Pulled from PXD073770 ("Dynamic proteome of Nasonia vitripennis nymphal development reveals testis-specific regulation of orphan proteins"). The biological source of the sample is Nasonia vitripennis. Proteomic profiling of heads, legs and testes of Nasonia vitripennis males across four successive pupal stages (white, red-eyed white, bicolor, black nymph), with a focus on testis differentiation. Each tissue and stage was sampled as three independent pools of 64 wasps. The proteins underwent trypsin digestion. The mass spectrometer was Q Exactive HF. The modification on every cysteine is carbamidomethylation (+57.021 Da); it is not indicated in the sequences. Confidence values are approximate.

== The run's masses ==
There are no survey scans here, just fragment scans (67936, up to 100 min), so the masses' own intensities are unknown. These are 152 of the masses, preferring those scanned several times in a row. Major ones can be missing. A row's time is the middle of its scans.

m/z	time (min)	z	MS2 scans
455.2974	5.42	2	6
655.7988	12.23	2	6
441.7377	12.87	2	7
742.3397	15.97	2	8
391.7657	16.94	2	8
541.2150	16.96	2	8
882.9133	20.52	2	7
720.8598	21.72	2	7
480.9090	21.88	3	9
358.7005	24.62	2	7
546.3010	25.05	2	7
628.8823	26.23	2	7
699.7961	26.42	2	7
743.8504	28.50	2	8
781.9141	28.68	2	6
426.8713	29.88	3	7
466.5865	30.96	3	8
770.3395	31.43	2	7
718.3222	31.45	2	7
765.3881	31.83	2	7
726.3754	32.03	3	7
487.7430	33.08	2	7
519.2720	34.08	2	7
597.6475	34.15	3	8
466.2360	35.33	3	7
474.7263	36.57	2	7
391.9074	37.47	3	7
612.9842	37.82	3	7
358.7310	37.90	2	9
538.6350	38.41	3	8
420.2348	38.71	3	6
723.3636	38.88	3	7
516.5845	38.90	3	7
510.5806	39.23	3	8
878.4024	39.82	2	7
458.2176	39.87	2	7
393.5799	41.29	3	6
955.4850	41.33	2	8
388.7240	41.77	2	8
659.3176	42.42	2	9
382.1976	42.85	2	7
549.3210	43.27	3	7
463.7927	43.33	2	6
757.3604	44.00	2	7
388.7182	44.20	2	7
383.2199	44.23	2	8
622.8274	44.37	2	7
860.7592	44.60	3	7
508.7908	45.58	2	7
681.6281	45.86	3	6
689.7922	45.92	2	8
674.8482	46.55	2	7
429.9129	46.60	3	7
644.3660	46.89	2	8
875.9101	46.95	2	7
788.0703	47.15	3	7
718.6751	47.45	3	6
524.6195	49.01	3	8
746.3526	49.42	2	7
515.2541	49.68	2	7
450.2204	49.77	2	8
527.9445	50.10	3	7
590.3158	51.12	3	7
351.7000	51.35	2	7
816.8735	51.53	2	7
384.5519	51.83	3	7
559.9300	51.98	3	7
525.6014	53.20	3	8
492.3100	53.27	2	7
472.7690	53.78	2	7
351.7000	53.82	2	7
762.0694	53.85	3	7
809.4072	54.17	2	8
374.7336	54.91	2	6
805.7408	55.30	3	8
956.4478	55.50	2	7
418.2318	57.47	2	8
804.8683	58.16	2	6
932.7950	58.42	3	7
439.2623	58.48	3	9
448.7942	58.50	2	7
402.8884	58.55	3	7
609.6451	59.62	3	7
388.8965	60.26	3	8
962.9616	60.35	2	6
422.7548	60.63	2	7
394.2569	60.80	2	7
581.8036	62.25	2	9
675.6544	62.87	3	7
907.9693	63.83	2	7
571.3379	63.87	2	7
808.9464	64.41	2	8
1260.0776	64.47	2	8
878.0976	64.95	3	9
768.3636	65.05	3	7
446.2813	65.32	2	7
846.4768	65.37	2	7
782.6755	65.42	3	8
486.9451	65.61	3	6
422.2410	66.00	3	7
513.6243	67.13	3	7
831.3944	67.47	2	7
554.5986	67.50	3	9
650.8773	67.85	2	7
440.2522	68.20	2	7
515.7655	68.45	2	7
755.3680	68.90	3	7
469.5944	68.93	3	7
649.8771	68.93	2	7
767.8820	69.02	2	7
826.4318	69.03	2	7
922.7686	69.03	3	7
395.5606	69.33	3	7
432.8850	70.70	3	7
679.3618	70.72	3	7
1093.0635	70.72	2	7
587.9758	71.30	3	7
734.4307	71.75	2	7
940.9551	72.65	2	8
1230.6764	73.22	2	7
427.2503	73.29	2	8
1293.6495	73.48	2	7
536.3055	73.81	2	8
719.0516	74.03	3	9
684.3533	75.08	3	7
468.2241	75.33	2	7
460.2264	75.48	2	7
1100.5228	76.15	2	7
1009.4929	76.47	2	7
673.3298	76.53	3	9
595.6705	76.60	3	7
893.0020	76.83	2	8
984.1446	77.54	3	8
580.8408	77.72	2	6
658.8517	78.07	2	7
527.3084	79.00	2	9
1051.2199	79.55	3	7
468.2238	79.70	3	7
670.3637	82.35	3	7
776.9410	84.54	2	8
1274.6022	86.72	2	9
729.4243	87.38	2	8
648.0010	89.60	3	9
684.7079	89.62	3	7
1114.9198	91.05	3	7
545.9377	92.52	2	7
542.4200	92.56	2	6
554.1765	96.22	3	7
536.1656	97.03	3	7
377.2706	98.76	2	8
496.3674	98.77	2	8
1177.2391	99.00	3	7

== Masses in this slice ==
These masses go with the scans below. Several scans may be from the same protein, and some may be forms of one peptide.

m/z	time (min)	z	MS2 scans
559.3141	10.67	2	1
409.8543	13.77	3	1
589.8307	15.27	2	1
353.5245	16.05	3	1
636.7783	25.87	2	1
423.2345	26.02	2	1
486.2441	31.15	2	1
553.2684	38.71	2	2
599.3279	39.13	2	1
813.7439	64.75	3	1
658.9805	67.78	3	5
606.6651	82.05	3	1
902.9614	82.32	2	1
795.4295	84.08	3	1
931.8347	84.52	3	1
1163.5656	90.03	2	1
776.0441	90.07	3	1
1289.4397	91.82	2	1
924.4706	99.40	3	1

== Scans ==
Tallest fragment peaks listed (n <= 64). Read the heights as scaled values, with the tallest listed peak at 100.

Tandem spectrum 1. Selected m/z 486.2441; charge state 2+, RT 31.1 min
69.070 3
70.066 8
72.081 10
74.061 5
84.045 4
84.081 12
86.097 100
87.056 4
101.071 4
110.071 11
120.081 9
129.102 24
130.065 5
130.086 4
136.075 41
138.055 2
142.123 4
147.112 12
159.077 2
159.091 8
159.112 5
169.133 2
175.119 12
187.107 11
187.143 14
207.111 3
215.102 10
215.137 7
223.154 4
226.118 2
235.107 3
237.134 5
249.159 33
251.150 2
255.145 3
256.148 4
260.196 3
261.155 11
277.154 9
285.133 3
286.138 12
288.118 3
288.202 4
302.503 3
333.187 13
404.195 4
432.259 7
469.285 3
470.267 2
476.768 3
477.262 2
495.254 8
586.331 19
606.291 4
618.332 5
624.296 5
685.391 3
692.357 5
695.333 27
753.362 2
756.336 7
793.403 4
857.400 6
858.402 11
Identified fragments:
ion	m/z
imm E-H2O	84.045
imm K-NH3	84.081
imm L/I	86.097
imm N	87.056
imm F	120.081
y1-H2O	129.102
y1-NH3	130.086
imm Y	136.075
y1	147.112
int(YA-CO)	207.111
int(YA)	235.107
a2	249.159
y2	261.155
b2	277.154
int(AES)	288.118
y4	495.254
y5-H2O	606.291
y5	624.296
y6	695.333
y7	858.402
Sequence: IYAESFNK (0.99)
Source protein: Epoxide hydrolase (100119048, A0A7M7G3T1)

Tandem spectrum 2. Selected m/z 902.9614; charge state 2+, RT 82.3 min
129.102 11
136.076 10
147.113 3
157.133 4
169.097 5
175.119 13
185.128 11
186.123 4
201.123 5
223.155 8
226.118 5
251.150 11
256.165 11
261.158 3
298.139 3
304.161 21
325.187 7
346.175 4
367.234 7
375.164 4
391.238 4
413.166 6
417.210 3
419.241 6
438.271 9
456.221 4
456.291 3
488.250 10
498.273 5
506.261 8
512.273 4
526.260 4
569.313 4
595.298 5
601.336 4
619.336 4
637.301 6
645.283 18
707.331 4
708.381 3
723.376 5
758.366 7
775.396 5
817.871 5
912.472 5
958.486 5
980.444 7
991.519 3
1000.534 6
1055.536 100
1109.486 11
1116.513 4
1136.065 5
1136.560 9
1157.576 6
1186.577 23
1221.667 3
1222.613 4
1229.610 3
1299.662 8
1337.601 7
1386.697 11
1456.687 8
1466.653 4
Identified fragments:
ion	m/z
imm Y	136.076
a2	157.133
y1	175.119
b2	185.128
int(SL)	201.123
b3	256.165
y2	304.161
b5-H2O	488.250
b5	506.261
b6-H2O	601.336
y5	645.283
y6	758.366
y8	958.486
y9	1055.536
y10	1186.577
y11	1299.662
y12	1386.697
Sequence: IAAYSLMPSLLPEDER (0.99)
Source protein: Epoxide hydrolase (100119048, A0A7M7G3T1)

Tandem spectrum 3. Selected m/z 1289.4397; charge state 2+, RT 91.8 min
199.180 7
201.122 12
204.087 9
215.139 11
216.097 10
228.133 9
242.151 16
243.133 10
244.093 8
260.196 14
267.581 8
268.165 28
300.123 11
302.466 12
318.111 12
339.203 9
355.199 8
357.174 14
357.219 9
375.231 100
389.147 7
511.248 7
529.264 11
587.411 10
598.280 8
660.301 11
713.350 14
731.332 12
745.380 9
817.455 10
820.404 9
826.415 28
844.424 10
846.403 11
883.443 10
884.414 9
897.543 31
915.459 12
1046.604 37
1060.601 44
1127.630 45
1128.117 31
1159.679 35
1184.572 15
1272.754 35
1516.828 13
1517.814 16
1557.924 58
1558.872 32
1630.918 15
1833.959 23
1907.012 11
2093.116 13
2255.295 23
Identified fragments: none made
Sequence: no peptide assigned

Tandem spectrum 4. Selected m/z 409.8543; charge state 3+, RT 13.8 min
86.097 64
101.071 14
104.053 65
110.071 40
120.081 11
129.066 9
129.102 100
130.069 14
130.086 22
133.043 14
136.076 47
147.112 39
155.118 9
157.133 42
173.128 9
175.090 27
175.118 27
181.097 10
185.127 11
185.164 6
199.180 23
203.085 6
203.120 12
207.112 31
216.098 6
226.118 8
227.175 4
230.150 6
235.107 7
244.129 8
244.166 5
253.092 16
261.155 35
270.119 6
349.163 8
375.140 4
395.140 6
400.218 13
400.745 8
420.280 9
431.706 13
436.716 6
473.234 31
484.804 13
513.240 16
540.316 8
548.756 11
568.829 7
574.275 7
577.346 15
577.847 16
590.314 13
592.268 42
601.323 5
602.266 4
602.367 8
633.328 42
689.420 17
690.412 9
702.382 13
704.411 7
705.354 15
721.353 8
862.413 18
Identified fragments:
ion	m/z
imm M	104.053
y1-H2O	129.102
y1-NH3	130.086
imm C(cam)	133.043
imm Y	136.076
y1	147.112
a2	175.090
b2	203.085
y2-NH3	244.129
y2	261.155
int(AYC)	395.140
y7²⁺	431.706
y4	473.234
y8²⁺	513.240
y9²⁺	548.756
y5	601.323
y6	702.382
y7	862.413
Sequence: MAYCTKPDNK (0.99)
Source protein: Epoxide hydrolase (100119048, A0A7M7G3T1)

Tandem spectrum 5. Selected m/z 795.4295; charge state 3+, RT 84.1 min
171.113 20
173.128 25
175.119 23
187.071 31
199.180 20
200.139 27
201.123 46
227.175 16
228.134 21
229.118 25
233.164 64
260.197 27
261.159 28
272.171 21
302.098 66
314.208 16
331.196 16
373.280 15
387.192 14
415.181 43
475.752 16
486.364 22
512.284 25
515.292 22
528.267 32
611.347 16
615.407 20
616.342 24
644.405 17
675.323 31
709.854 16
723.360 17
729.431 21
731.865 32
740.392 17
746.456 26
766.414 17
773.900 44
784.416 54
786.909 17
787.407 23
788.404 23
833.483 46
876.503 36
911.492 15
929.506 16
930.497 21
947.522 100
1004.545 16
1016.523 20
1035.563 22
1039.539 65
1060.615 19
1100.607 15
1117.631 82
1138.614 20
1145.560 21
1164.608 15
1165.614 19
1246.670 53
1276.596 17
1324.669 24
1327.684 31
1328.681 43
Identified fragments:
ion	m/z
int(AV)	171.113
b2	187.071
int(LL-CO)	199.180
int(IN-CO)	200.139
int(DL-CO)	201.123
int(LL)	227.175
int(IN)	228.134
int(DL)	229.118
y2	260.197
b3	302.098
y3	373.280
b4	415.181
b9-H2O²⁺	475.752
y4	486.364
b5	528.267
y5	615.407
y6	746.456
b7-H2O	766.414
b7	784.416
y7	833.483
y8-H2O	929.506
y8-NH3	930.497
y8	947.522
b10	1039.539
y9	1060.615
y10-NH3	1100.607
y10	1117.631
b11	1138.614
y11	1246.670
b13	1324.669
Sequence: DADLLKQPSAVEGINSMELLLK (0.99)
Source protein: histidine--tRNA ligase (100121501, A0A7M7Q843)

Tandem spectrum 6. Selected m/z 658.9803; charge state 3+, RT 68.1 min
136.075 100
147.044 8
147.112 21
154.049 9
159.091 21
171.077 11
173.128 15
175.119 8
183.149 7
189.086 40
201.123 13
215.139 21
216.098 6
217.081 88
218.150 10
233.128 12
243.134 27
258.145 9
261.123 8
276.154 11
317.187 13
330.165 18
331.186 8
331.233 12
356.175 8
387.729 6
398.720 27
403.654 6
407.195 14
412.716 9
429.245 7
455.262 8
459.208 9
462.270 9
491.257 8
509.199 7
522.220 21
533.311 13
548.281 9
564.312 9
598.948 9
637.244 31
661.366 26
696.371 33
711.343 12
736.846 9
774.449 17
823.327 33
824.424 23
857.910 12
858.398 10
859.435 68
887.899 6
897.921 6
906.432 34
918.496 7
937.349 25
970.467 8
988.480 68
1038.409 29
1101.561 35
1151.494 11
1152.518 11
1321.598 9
Identified fragments: none made
Sequence: no confident match

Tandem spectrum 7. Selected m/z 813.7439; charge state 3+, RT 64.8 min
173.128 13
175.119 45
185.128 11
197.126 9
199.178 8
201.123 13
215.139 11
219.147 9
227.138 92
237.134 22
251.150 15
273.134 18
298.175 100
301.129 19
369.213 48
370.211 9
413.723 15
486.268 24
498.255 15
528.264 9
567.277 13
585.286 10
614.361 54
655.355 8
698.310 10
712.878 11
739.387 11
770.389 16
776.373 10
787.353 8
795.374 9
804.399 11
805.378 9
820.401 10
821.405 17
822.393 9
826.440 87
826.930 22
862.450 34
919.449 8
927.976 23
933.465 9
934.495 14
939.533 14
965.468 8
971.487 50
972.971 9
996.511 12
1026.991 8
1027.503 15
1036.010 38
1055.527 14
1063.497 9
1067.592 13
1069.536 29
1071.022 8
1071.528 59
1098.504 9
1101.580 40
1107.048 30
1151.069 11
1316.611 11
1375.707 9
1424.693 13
Identified fragments:
ion	m/z
y1	175.119
int(LA)	185.128
int(PV)	197.126
b2	227.138
b3	298.175
b4	369.213
y7²⁺	413.723
y4	486.268
b5	498.255
b6-H2O	567.277
b6	585.286
y5	614.361
b7-H2O	698.310
y12²⁺	712.878
y13²⁺	770.389
y7	826.440
y14²⁺	826.930
y15²⁺	862.450
y16-NH3²⁺	919.449
y16²⁺	927.976
y17²⁺	971.487
y18-NH3²⁺	1027.503
y18²⁺	1036.010
y9	1067.592
y19²⁺	1071.528
y20²⁺	1107.048
Sequence: [Acetyl]-ALAAESMALDDNKQIPDKPVDR (0.99)
Source protein: Histone deacetylase complex subunit SAP18 (100115289, A0A7M7GCE6)

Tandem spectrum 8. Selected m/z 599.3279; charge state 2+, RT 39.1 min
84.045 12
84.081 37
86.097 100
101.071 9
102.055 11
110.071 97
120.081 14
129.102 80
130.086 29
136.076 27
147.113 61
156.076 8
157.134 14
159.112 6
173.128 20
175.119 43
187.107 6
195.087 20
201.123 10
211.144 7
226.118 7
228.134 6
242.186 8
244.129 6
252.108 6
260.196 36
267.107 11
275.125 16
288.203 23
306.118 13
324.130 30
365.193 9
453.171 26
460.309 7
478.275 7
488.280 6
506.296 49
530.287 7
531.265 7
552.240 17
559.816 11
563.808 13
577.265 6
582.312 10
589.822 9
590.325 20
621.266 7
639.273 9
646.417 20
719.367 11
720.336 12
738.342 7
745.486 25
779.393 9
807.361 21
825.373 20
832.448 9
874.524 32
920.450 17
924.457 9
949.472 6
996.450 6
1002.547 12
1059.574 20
Identified fragments:
ion	m/z
imm E-H2O	84.045
imm K-NH3	84.081
imm L/I	86.097
imm E	102.055
imm H	110.071
y1-H2O	129.102
y1-NH3	130.086
y1	147.113
int(VS-CO)	159.112
int(SI-CO)	173.128
int(VS)	187.107
int(SI)	201.123
y2-H2O	242.186
y2	260.196
int(HE)	267.107
b3-H2O	306.118
b3	324.130
b4	453.171
y4	460.309
y9²⁺	506.296
b5	552.240
y10²⁺	563.808
precursor-H2O²⁺	590.325
b6-H2O	621.266
b6	639.273
y6	646.417
b7-H2O	720.336
b7	738.342
y7	745.486
b8-H2O	807.361
b8	825.373
y8	874.524
b9-H2O	920.450
Sequence: ADHEVSVSILK (0.99)
Source protein: Sex-regulated protein janus-A (A0A7M7HBV4)

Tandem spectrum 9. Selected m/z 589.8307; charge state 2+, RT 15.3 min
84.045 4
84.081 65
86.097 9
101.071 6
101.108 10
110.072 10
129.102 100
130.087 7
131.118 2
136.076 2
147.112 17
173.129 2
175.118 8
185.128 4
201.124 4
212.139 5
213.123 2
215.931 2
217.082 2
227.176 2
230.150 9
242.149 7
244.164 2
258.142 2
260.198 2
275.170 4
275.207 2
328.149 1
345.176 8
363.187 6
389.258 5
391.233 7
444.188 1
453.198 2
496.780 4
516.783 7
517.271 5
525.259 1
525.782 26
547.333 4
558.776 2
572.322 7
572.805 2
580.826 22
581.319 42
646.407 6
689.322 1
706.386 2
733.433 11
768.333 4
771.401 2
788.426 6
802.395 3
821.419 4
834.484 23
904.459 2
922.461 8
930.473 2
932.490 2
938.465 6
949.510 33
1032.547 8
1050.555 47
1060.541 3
Identified fragments:
ion	m/z
imm K-NH3	84.081
a1	101.108
y1-H2O	129.102
y1-NH3	130.087
y1	147.112
b2-H2O	212.139
b2-NH3	213.123
int(TD)	217.082
b2	230.150
b3-NH3	328.149
b3	345.176
y3	391.233
b9²⁺	516.783
y9-NH3²⁺	517.271
y9²⁺	525.782
y4	547.333
precursor-H2O²⁺	580.826
precursor-NH3²⁺	581.319
y5	646.407
y6	733.433
b7-NH3	771.401
b7	788.426
y7	834.484
y8-NH3	932.490
y8	949.510
b9	1032.547
y9	1050.555
Sequence: KTDTSVRPFK (0.99)
Source protein: Epoxide hydrolase (100119048, A0A7M7G3T1)

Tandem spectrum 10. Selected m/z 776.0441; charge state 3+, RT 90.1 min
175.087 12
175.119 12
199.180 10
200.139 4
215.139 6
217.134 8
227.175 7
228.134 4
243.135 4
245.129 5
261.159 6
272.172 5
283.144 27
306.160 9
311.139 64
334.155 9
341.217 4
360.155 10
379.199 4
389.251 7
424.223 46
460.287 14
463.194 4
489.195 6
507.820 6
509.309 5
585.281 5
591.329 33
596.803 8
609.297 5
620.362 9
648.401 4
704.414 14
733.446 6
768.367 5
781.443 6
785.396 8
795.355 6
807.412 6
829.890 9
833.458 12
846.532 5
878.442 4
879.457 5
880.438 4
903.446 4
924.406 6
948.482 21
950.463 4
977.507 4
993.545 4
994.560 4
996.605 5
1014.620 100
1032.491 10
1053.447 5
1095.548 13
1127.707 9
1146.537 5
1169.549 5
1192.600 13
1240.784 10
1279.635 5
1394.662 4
Identified fragments:
ion	m/z
y1	175.119
a2	199.180
b2	227.175
b3	341.217
int(PFD)	360.155
y3	389.251
y4	460.287
int(PFDE)	489.195
y5	591.329
y10²⁺	596.803
y6	704.414
b7-NH3	768.367
b7	785.396
y7	833.458
y8	948.482
y9	1095.548
y10	1192.600
y11	1279.635
y12	1394.662
Sequence: LLNCVNAFDSPFDEIMATIR (0.99)
Source protein: Uncharacterized protein (A0A7M7HB79)
Likely interfering peptide: YFLLPALLGTLTTK [z=2] - b2 311.139, b3 424.223, y6 620.362, y7 733.446, y8 846.532, y10 1014.620, y11 1127.707, y12 1240.784

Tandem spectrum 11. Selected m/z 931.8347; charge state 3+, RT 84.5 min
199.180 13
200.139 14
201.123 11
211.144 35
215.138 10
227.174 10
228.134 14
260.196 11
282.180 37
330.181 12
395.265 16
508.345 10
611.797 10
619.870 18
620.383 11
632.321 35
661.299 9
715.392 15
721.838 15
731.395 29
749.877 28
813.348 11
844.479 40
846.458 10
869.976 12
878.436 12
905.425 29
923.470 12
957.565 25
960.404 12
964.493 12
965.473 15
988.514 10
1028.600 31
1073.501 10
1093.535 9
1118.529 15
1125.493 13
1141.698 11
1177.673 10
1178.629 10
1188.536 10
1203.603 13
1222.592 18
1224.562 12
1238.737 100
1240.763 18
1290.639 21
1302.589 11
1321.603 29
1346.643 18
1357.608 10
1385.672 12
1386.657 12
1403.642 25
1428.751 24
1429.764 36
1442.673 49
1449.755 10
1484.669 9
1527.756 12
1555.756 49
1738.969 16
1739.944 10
Identified fragments:
ion	m/z
a2	199.180
int(IP)	211.144
b2	227.174
y2	260.196
int(PLA)	282.180
int(IPLA)	395.265
b10²⁺	611.797
y12²⁺	619.870
y6	632.321
b12²⁺	721.838
y7	731.395
y8	844.479
y9	957.565
b8	964.493
y10	1028.600
b9	1093.535
y11	1141.698
b10	1222.592
y12	1238.737
b11	1385.672
b12	1442.673
a13	1527.756
b13	1555.756
Sequence: LLAQLQHCEEYGIPLAIIVGEGELK (0.99)
Source protein: histidine--tRNA ligase (100121501, A0A7M7Q843)

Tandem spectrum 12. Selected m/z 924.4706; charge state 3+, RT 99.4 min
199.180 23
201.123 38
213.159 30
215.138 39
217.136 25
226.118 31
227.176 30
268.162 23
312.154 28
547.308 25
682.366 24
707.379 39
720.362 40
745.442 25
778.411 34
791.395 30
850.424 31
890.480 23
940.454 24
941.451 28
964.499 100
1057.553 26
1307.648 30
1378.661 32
Identified fragments:
ion	m/z
b7	682.366
y6	707.379
y7	778.411
b9	940.454
b9 13C	941.451
y8	964.499
y11	1307.648
y12	1378.661
Sequence: GGHFAVLEEPQLLADDIWASVQAFR picked at isotope +2 (0.80); or GGHFAVLEEPQ[Deamidated]LLADDIWASVQAFR picked at isotope +1 (0.10)
A deamidated peptide is hard to tell from a heavier isotope of the unmodified one.
Source protein: Epoxide hydrolase (100119048, A0A7M7G3T1)

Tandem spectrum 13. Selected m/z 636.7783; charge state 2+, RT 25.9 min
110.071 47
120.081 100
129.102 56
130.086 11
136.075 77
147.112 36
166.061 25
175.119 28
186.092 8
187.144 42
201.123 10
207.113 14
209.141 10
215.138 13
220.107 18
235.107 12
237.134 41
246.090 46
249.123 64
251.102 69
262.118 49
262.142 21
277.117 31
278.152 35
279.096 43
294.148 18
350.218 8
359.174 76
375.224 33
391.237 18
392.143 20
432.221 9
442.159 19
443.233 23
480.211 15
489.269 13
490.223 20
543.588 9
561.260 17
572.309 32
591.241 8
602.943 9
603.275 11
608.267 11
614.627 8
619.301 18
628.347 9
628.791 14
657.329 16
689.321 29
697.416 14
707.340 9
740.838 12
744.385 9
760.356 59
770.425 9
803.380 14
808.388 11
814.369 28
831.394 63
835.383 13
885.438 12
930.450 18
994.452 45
Identified fragments:
ion	m/z
imm Y	136.075
y1	175.119
a2	251.102
b2	279.096
y3	432.221
b3	442.159
y4	561.260
y5	689.321
y6	760.356
y7-NH3	814.369
y7	831.394
y8	994.452
Sequence: DYYAAQEQER (0.99)
Source protein: Epoxide hydrolase (100119048, A0A7M7G3T1)
Likely interfering peptide: FEDATVQADM[Oxidation]K [z=2] - y1 147.112, b2 277.117, y2 294.148, b3 392.143, y4 480.211, y5 608.267, y6 707.340, y7 808.388

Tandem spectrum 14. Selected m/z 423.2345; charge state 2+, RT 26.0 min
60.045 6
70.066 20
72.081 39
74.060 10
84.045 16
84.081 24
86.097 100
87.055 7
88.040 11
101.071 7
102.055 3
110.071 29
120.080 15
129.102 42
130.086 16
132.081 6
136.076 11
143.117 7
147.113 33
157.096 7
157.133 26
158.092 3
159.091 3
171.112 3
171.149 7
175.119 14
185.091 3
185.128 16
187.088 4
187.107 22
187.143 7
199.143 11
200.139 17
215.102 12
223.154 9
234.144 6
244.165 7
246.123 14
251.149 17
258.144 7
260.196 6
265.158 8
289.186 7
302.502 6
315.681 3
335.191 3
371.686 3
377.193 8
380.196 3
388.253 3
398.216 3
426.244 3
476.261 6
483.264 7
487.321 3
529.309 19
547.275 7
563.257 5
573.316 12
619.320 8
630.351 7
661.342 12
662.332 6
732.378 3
Identified fragments:
ion	m/z
imm V	72.081
imm L/I	86.097
imm N	87.055
a2	157.133
y1-NH3	158.092
y1	175.119
b2	185.128
y3	377.193
y4	476.261
y6	661.342
y7	732.378
Sequence: LANAVAMR (0.80); or none of these (0.20)
Source protein: Uncharacterized protein (100124103, A0A7M7G9C3), if the peptide is right

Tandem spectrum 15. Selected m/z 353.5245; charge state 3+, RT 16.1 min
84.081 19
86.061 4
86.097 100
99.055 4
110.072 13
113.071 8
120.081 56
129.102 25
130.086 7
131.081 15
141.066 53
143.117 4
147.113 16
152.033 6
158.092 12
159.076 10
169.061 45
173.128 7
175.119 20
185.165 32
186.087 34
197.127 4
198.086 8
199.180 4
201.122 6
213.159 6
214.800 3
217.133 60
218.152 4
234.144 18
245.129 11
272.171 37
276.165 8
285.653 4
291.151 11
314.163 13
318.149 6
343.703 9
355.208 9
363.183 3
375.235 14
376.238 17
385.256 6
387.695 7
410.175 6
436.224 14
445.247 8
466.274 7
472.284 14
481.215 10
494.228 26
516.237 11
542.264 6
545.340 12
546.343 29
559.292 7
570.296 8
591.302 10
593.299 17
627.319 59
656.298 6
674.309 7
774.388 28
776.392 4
Identified fragments:
ion	m/z
imm L/I	86.097
y1-NH3	158.092
y1	175.119
y2	272.171
y3	385.256
y4	472.284
b4	516.237
b6-H2O	656.298
b6	674.309
Sequence: TREEASIPR (0.99)
Source protein: histidine--tRNA ligase (100121501, A0A7M7Q843)

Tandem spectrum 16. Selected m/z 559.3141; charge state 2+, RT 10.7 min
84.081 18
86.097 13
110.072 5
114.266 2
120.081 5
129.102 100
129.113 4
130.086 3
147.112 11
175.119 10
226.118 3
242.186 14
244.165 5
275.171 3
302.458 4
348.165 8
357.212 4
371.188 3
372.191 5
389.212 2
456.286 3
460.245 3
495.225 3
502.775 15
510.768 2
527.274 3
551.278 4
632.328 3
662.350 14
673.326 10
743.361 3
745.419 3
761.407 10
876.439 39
Identified fragments:
ion	m/z
imm K-NH3	84.081
imm L/I	86.097
y1-H2O	129.102
y1-NH3	130.086
y1	147.112
b2	242.186
y2	275.171
b3	357.212
y3-NH3	372.191
y3	389.212
b4	456.286
y4	460.245
y9²⁺	502.775
y6	662.350
y7	761.407
y8	876.439
Sequence: LKDVTTANQK (0.99)
Source protein: Gamma-aminobutyric acid type B receptor subunit 2 (A0A7M7TAD9)

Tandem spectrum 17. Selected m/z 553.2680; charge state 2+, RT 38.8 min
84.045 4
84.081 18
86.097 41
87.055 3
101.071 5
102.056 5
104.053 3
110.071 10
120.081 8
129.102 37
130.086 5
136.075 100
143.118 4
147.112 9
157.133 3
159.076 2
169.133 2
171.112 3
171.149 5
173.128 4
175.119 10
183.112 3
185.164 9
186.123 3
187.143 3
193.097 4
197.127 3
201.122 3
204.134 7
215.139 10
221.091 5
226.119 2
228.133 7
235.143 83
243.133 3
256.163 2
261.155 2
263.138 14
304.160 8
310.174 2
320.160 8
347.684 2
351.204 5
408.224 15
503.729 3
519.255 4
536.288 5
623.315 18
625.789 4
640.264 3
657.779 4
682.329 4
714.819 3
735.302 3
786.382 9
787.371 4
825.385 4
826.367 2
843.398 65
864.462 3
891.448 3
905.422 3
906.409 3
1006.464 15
Identified fragments:
ion	m/z
imm Q-NH3	84.045
imm K-NH3	84.081
imm Q	101.071
imm F	120.081
y1-H2O	129.102
y1-NH3	130.086
imm Y	136.075
y1	147.112
y2-H2O	186.123
int(YG-CO)	193.097
y2	204.134
int(YG)	221.091
a2	235.143
b2	263.138
b3	320.160
y3	351.204
y4	408.224
y9²⁺	503.729
y5-NH3	519.255
y5	536.288
y6	623.315
y7	786.382
y8-H2O	825.385
y8-NH3	826.367
y8	843.398
y9	1006.464
Sequence: VYGYSQGFGK (0.99)
Source protein: Sex-regulated protein janus-A (A0A7M7HBV4)

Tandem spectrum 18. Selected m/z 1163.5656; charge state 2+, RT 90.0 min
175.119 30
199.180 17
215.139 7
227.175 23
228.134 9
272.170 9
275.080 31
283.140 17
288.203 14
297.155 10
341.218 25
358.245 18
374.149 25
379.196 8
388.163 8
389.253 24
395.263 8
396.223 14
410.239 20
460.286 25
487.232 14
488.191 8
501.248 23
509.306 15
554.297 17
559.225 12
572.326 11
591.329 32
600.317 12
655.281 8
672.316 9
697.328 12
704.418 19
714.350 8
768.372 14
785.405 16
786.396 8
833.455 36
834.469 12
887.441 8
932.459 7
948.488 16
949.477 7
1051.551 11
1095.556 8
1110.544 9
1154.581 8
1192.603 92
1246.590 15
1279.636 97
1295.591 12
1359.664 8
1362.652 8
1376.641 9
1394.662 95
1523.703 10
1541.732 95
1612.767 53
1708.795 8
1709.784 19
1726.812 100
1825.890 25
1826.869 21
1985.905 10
Same neutral mass as scan 10, in a different charge state and at about the same time. Shared peaks include scan 10's y5, y6, y7, y8, y9, y10, y11 and y12.
Identified fragments:
ion	m/z
y1	175.119
a2	199.180
int(TI)	215.139
b2	227.175
int(LN)	228.134
int(NC)	275.080
y2	288.203
b3	341.218
int(NCV)	374.149
int(LNC)	388.163
y3	389.253
y4	460.286
int(LNCV)	487.232
int(NCVN)	488.191
b4	501.248
a5	572.326
y5	591.329
b5	600.317
b6-NH3	697.328
y6	704.418
b7-NH3	768.372
b7	785.405
y7	833.455
b8	932.459
y8	948.488
y9	1095.556
y10	1192.603
y11	1279.636
y12-H2O	1376.641
y12	1394.662
y13	1541.732
y14	1612.767
y15-H2O	1708.795
y15-NH3	1709.784
y15	1726.812
y16	1825.890
y17	1985.905
Sequence: LLNCVNAFDSPFDEIMATIR (0.99)
Source protein: Uncharacterized protein (A0A7M7HB79)

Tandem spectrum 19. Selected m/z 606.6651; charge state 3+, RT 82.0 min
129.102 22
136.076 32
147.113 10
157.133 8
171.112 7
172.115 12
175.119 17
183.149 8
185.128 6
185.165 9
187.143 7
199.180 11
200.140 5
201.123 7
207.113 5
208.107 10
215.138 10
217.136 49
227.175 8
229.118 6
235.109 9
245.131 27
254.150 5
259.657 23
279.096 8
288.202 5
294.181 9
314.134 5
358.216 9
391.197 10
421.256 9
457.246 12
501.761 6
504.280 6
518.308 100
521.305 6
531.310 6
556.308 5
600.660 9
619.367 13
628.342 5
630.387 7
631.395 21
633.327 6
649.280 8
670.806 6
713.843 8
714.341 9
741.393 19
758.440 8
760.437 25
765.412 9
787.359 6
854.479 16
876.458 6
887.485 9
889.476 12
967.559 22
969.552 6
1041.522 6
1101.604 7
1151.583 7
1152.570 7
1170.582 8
Identified fragments:
ion	m/z
y1	175.119
b2-H2O	208.107
y4²⁺	259.657
int(KDF)	391.197
y3	421.256
int(LKDF)	504.280
y4	518.308
b5-H2O	521.305
precursor-H2O³⁺	600.660
y5	631.395
y6	760.437
b7-NH3	765.412
y7	889.476
b9-NH3	1041.522
y9	1151.583
Sequence: QPISLKDFEELPFVR (0.99)
Source protein: LIM zinc-binding domain-containing protein (100117474, A0A7M7G3F7)
Likely interfering peptide: MLLLNAVYFK [z=2] - y1 147.113, b2 245.131, y2 294.181, b3 358.216, y3 457.246, y4 556.308, y6 741.393, y7 854.479, y8 967.559

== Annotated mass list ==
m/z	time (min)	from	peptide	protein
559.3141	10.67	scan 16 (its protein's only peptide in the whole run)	LKDVTTANQK	Gamma-aminobutyric acid type B receptor subunit 2 (A0A7M7TAD9) (rests on one peptide)
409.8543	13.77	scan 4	MAYCTKPDNK	Epoxide hydrolase (A0A7M7G3T1)
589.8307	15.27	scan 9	KTDTSVRPFK	Epoxide hydrolase (A0A7M7G3T1)
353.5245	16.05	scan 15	TREEASIPR	histidine--tRNA ligase (A0A7M7Q843)
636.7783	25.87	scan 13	DYYAAQEQER	Epoxide hydrolase (A0A7M7G3T1)
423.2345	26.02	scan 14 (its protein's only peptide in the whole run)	LANAVAMR (uncertain)	Uncharacterized protein (A0A7M7G9C3), if the peptide is right (rests on one peptide)
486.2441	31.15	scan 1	IYAESFNK	Epoxide hydrolase (A0A7M7G3T1)
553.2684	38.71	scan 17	VYGYSQGFGK	Sex-regulated protein janus-A (A0A7M7HBV4)
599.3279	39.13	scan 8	ADHEVSVSILK	Sex-regulated protein janus-A (A0A7M7HBV4)
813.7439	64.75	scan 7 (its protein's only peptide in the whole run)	[Acetyl]-ALAAESMALDDNKQIPDKPVDR	Histone deacetylase complex subunit SAP18 (A0A7M7GCE6) (rests on one peptide)
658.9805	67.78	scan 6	unlabelled	-
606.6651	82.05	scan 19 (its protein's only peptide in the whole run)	QPISLKDFEELPFVR	LIM zinc-binding domain-containing protein (A0A7M7G3F7) (rests on one peptide)
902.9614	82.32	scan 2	IAAYSLMPSLLPEDER	Epoxide hydrolase (A0A7M7G3T1)
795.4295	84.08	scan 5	DADLLKQPSAVEGINSMELLLK	histidine--tRNA ligase (A0A7M7Q843)
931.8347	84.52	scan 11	LLAQLQHCEEYGIPLAIIVGEGELK	histidine--tRNA ligase (A0A7M7Q843)
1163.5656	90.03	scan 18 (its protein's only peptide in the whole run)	LLNCVNAFDSPFDEIMATIR	Uncharacterized protein (A0A7M7HB79) (rests on one peptide)
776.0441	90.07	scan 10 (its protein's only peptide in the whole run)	LLNCVNAFDSPFDEIMATIR	Uncharacterized protein (A0A7M7HB79) (rests on one peptide)
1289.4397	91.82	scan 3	unlabelled	-
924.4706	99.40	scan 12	GGHFAVLEEPQLLADDIWASVQAFR picked at isotope +2 (uncertain)	Epoxide hydrolase (A0A7M7G3T1)

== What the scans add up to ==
- Scans 1, 2, 4, 9, 12 and 13: 6 peptides of Epoxide hydrolase (100119048, A0A7M7G3T1). These scans cover residues 44-53, 262-277, 326-335, 370-377 and 426-460 of its 466 residues.
- Scans 5, 11 and 15: 3 peptides of histidine--tRNA ligase (100121501, A0A7M7Q843). These scans cover residues 397-418, 552-576 and 587-595 of its 615 residues.
- Scans 8 and 17: 2 peptides of Sex-regulated protein janus-A (A0A7M7HBV4). These scans cover residues 116-136 of its 151 residues.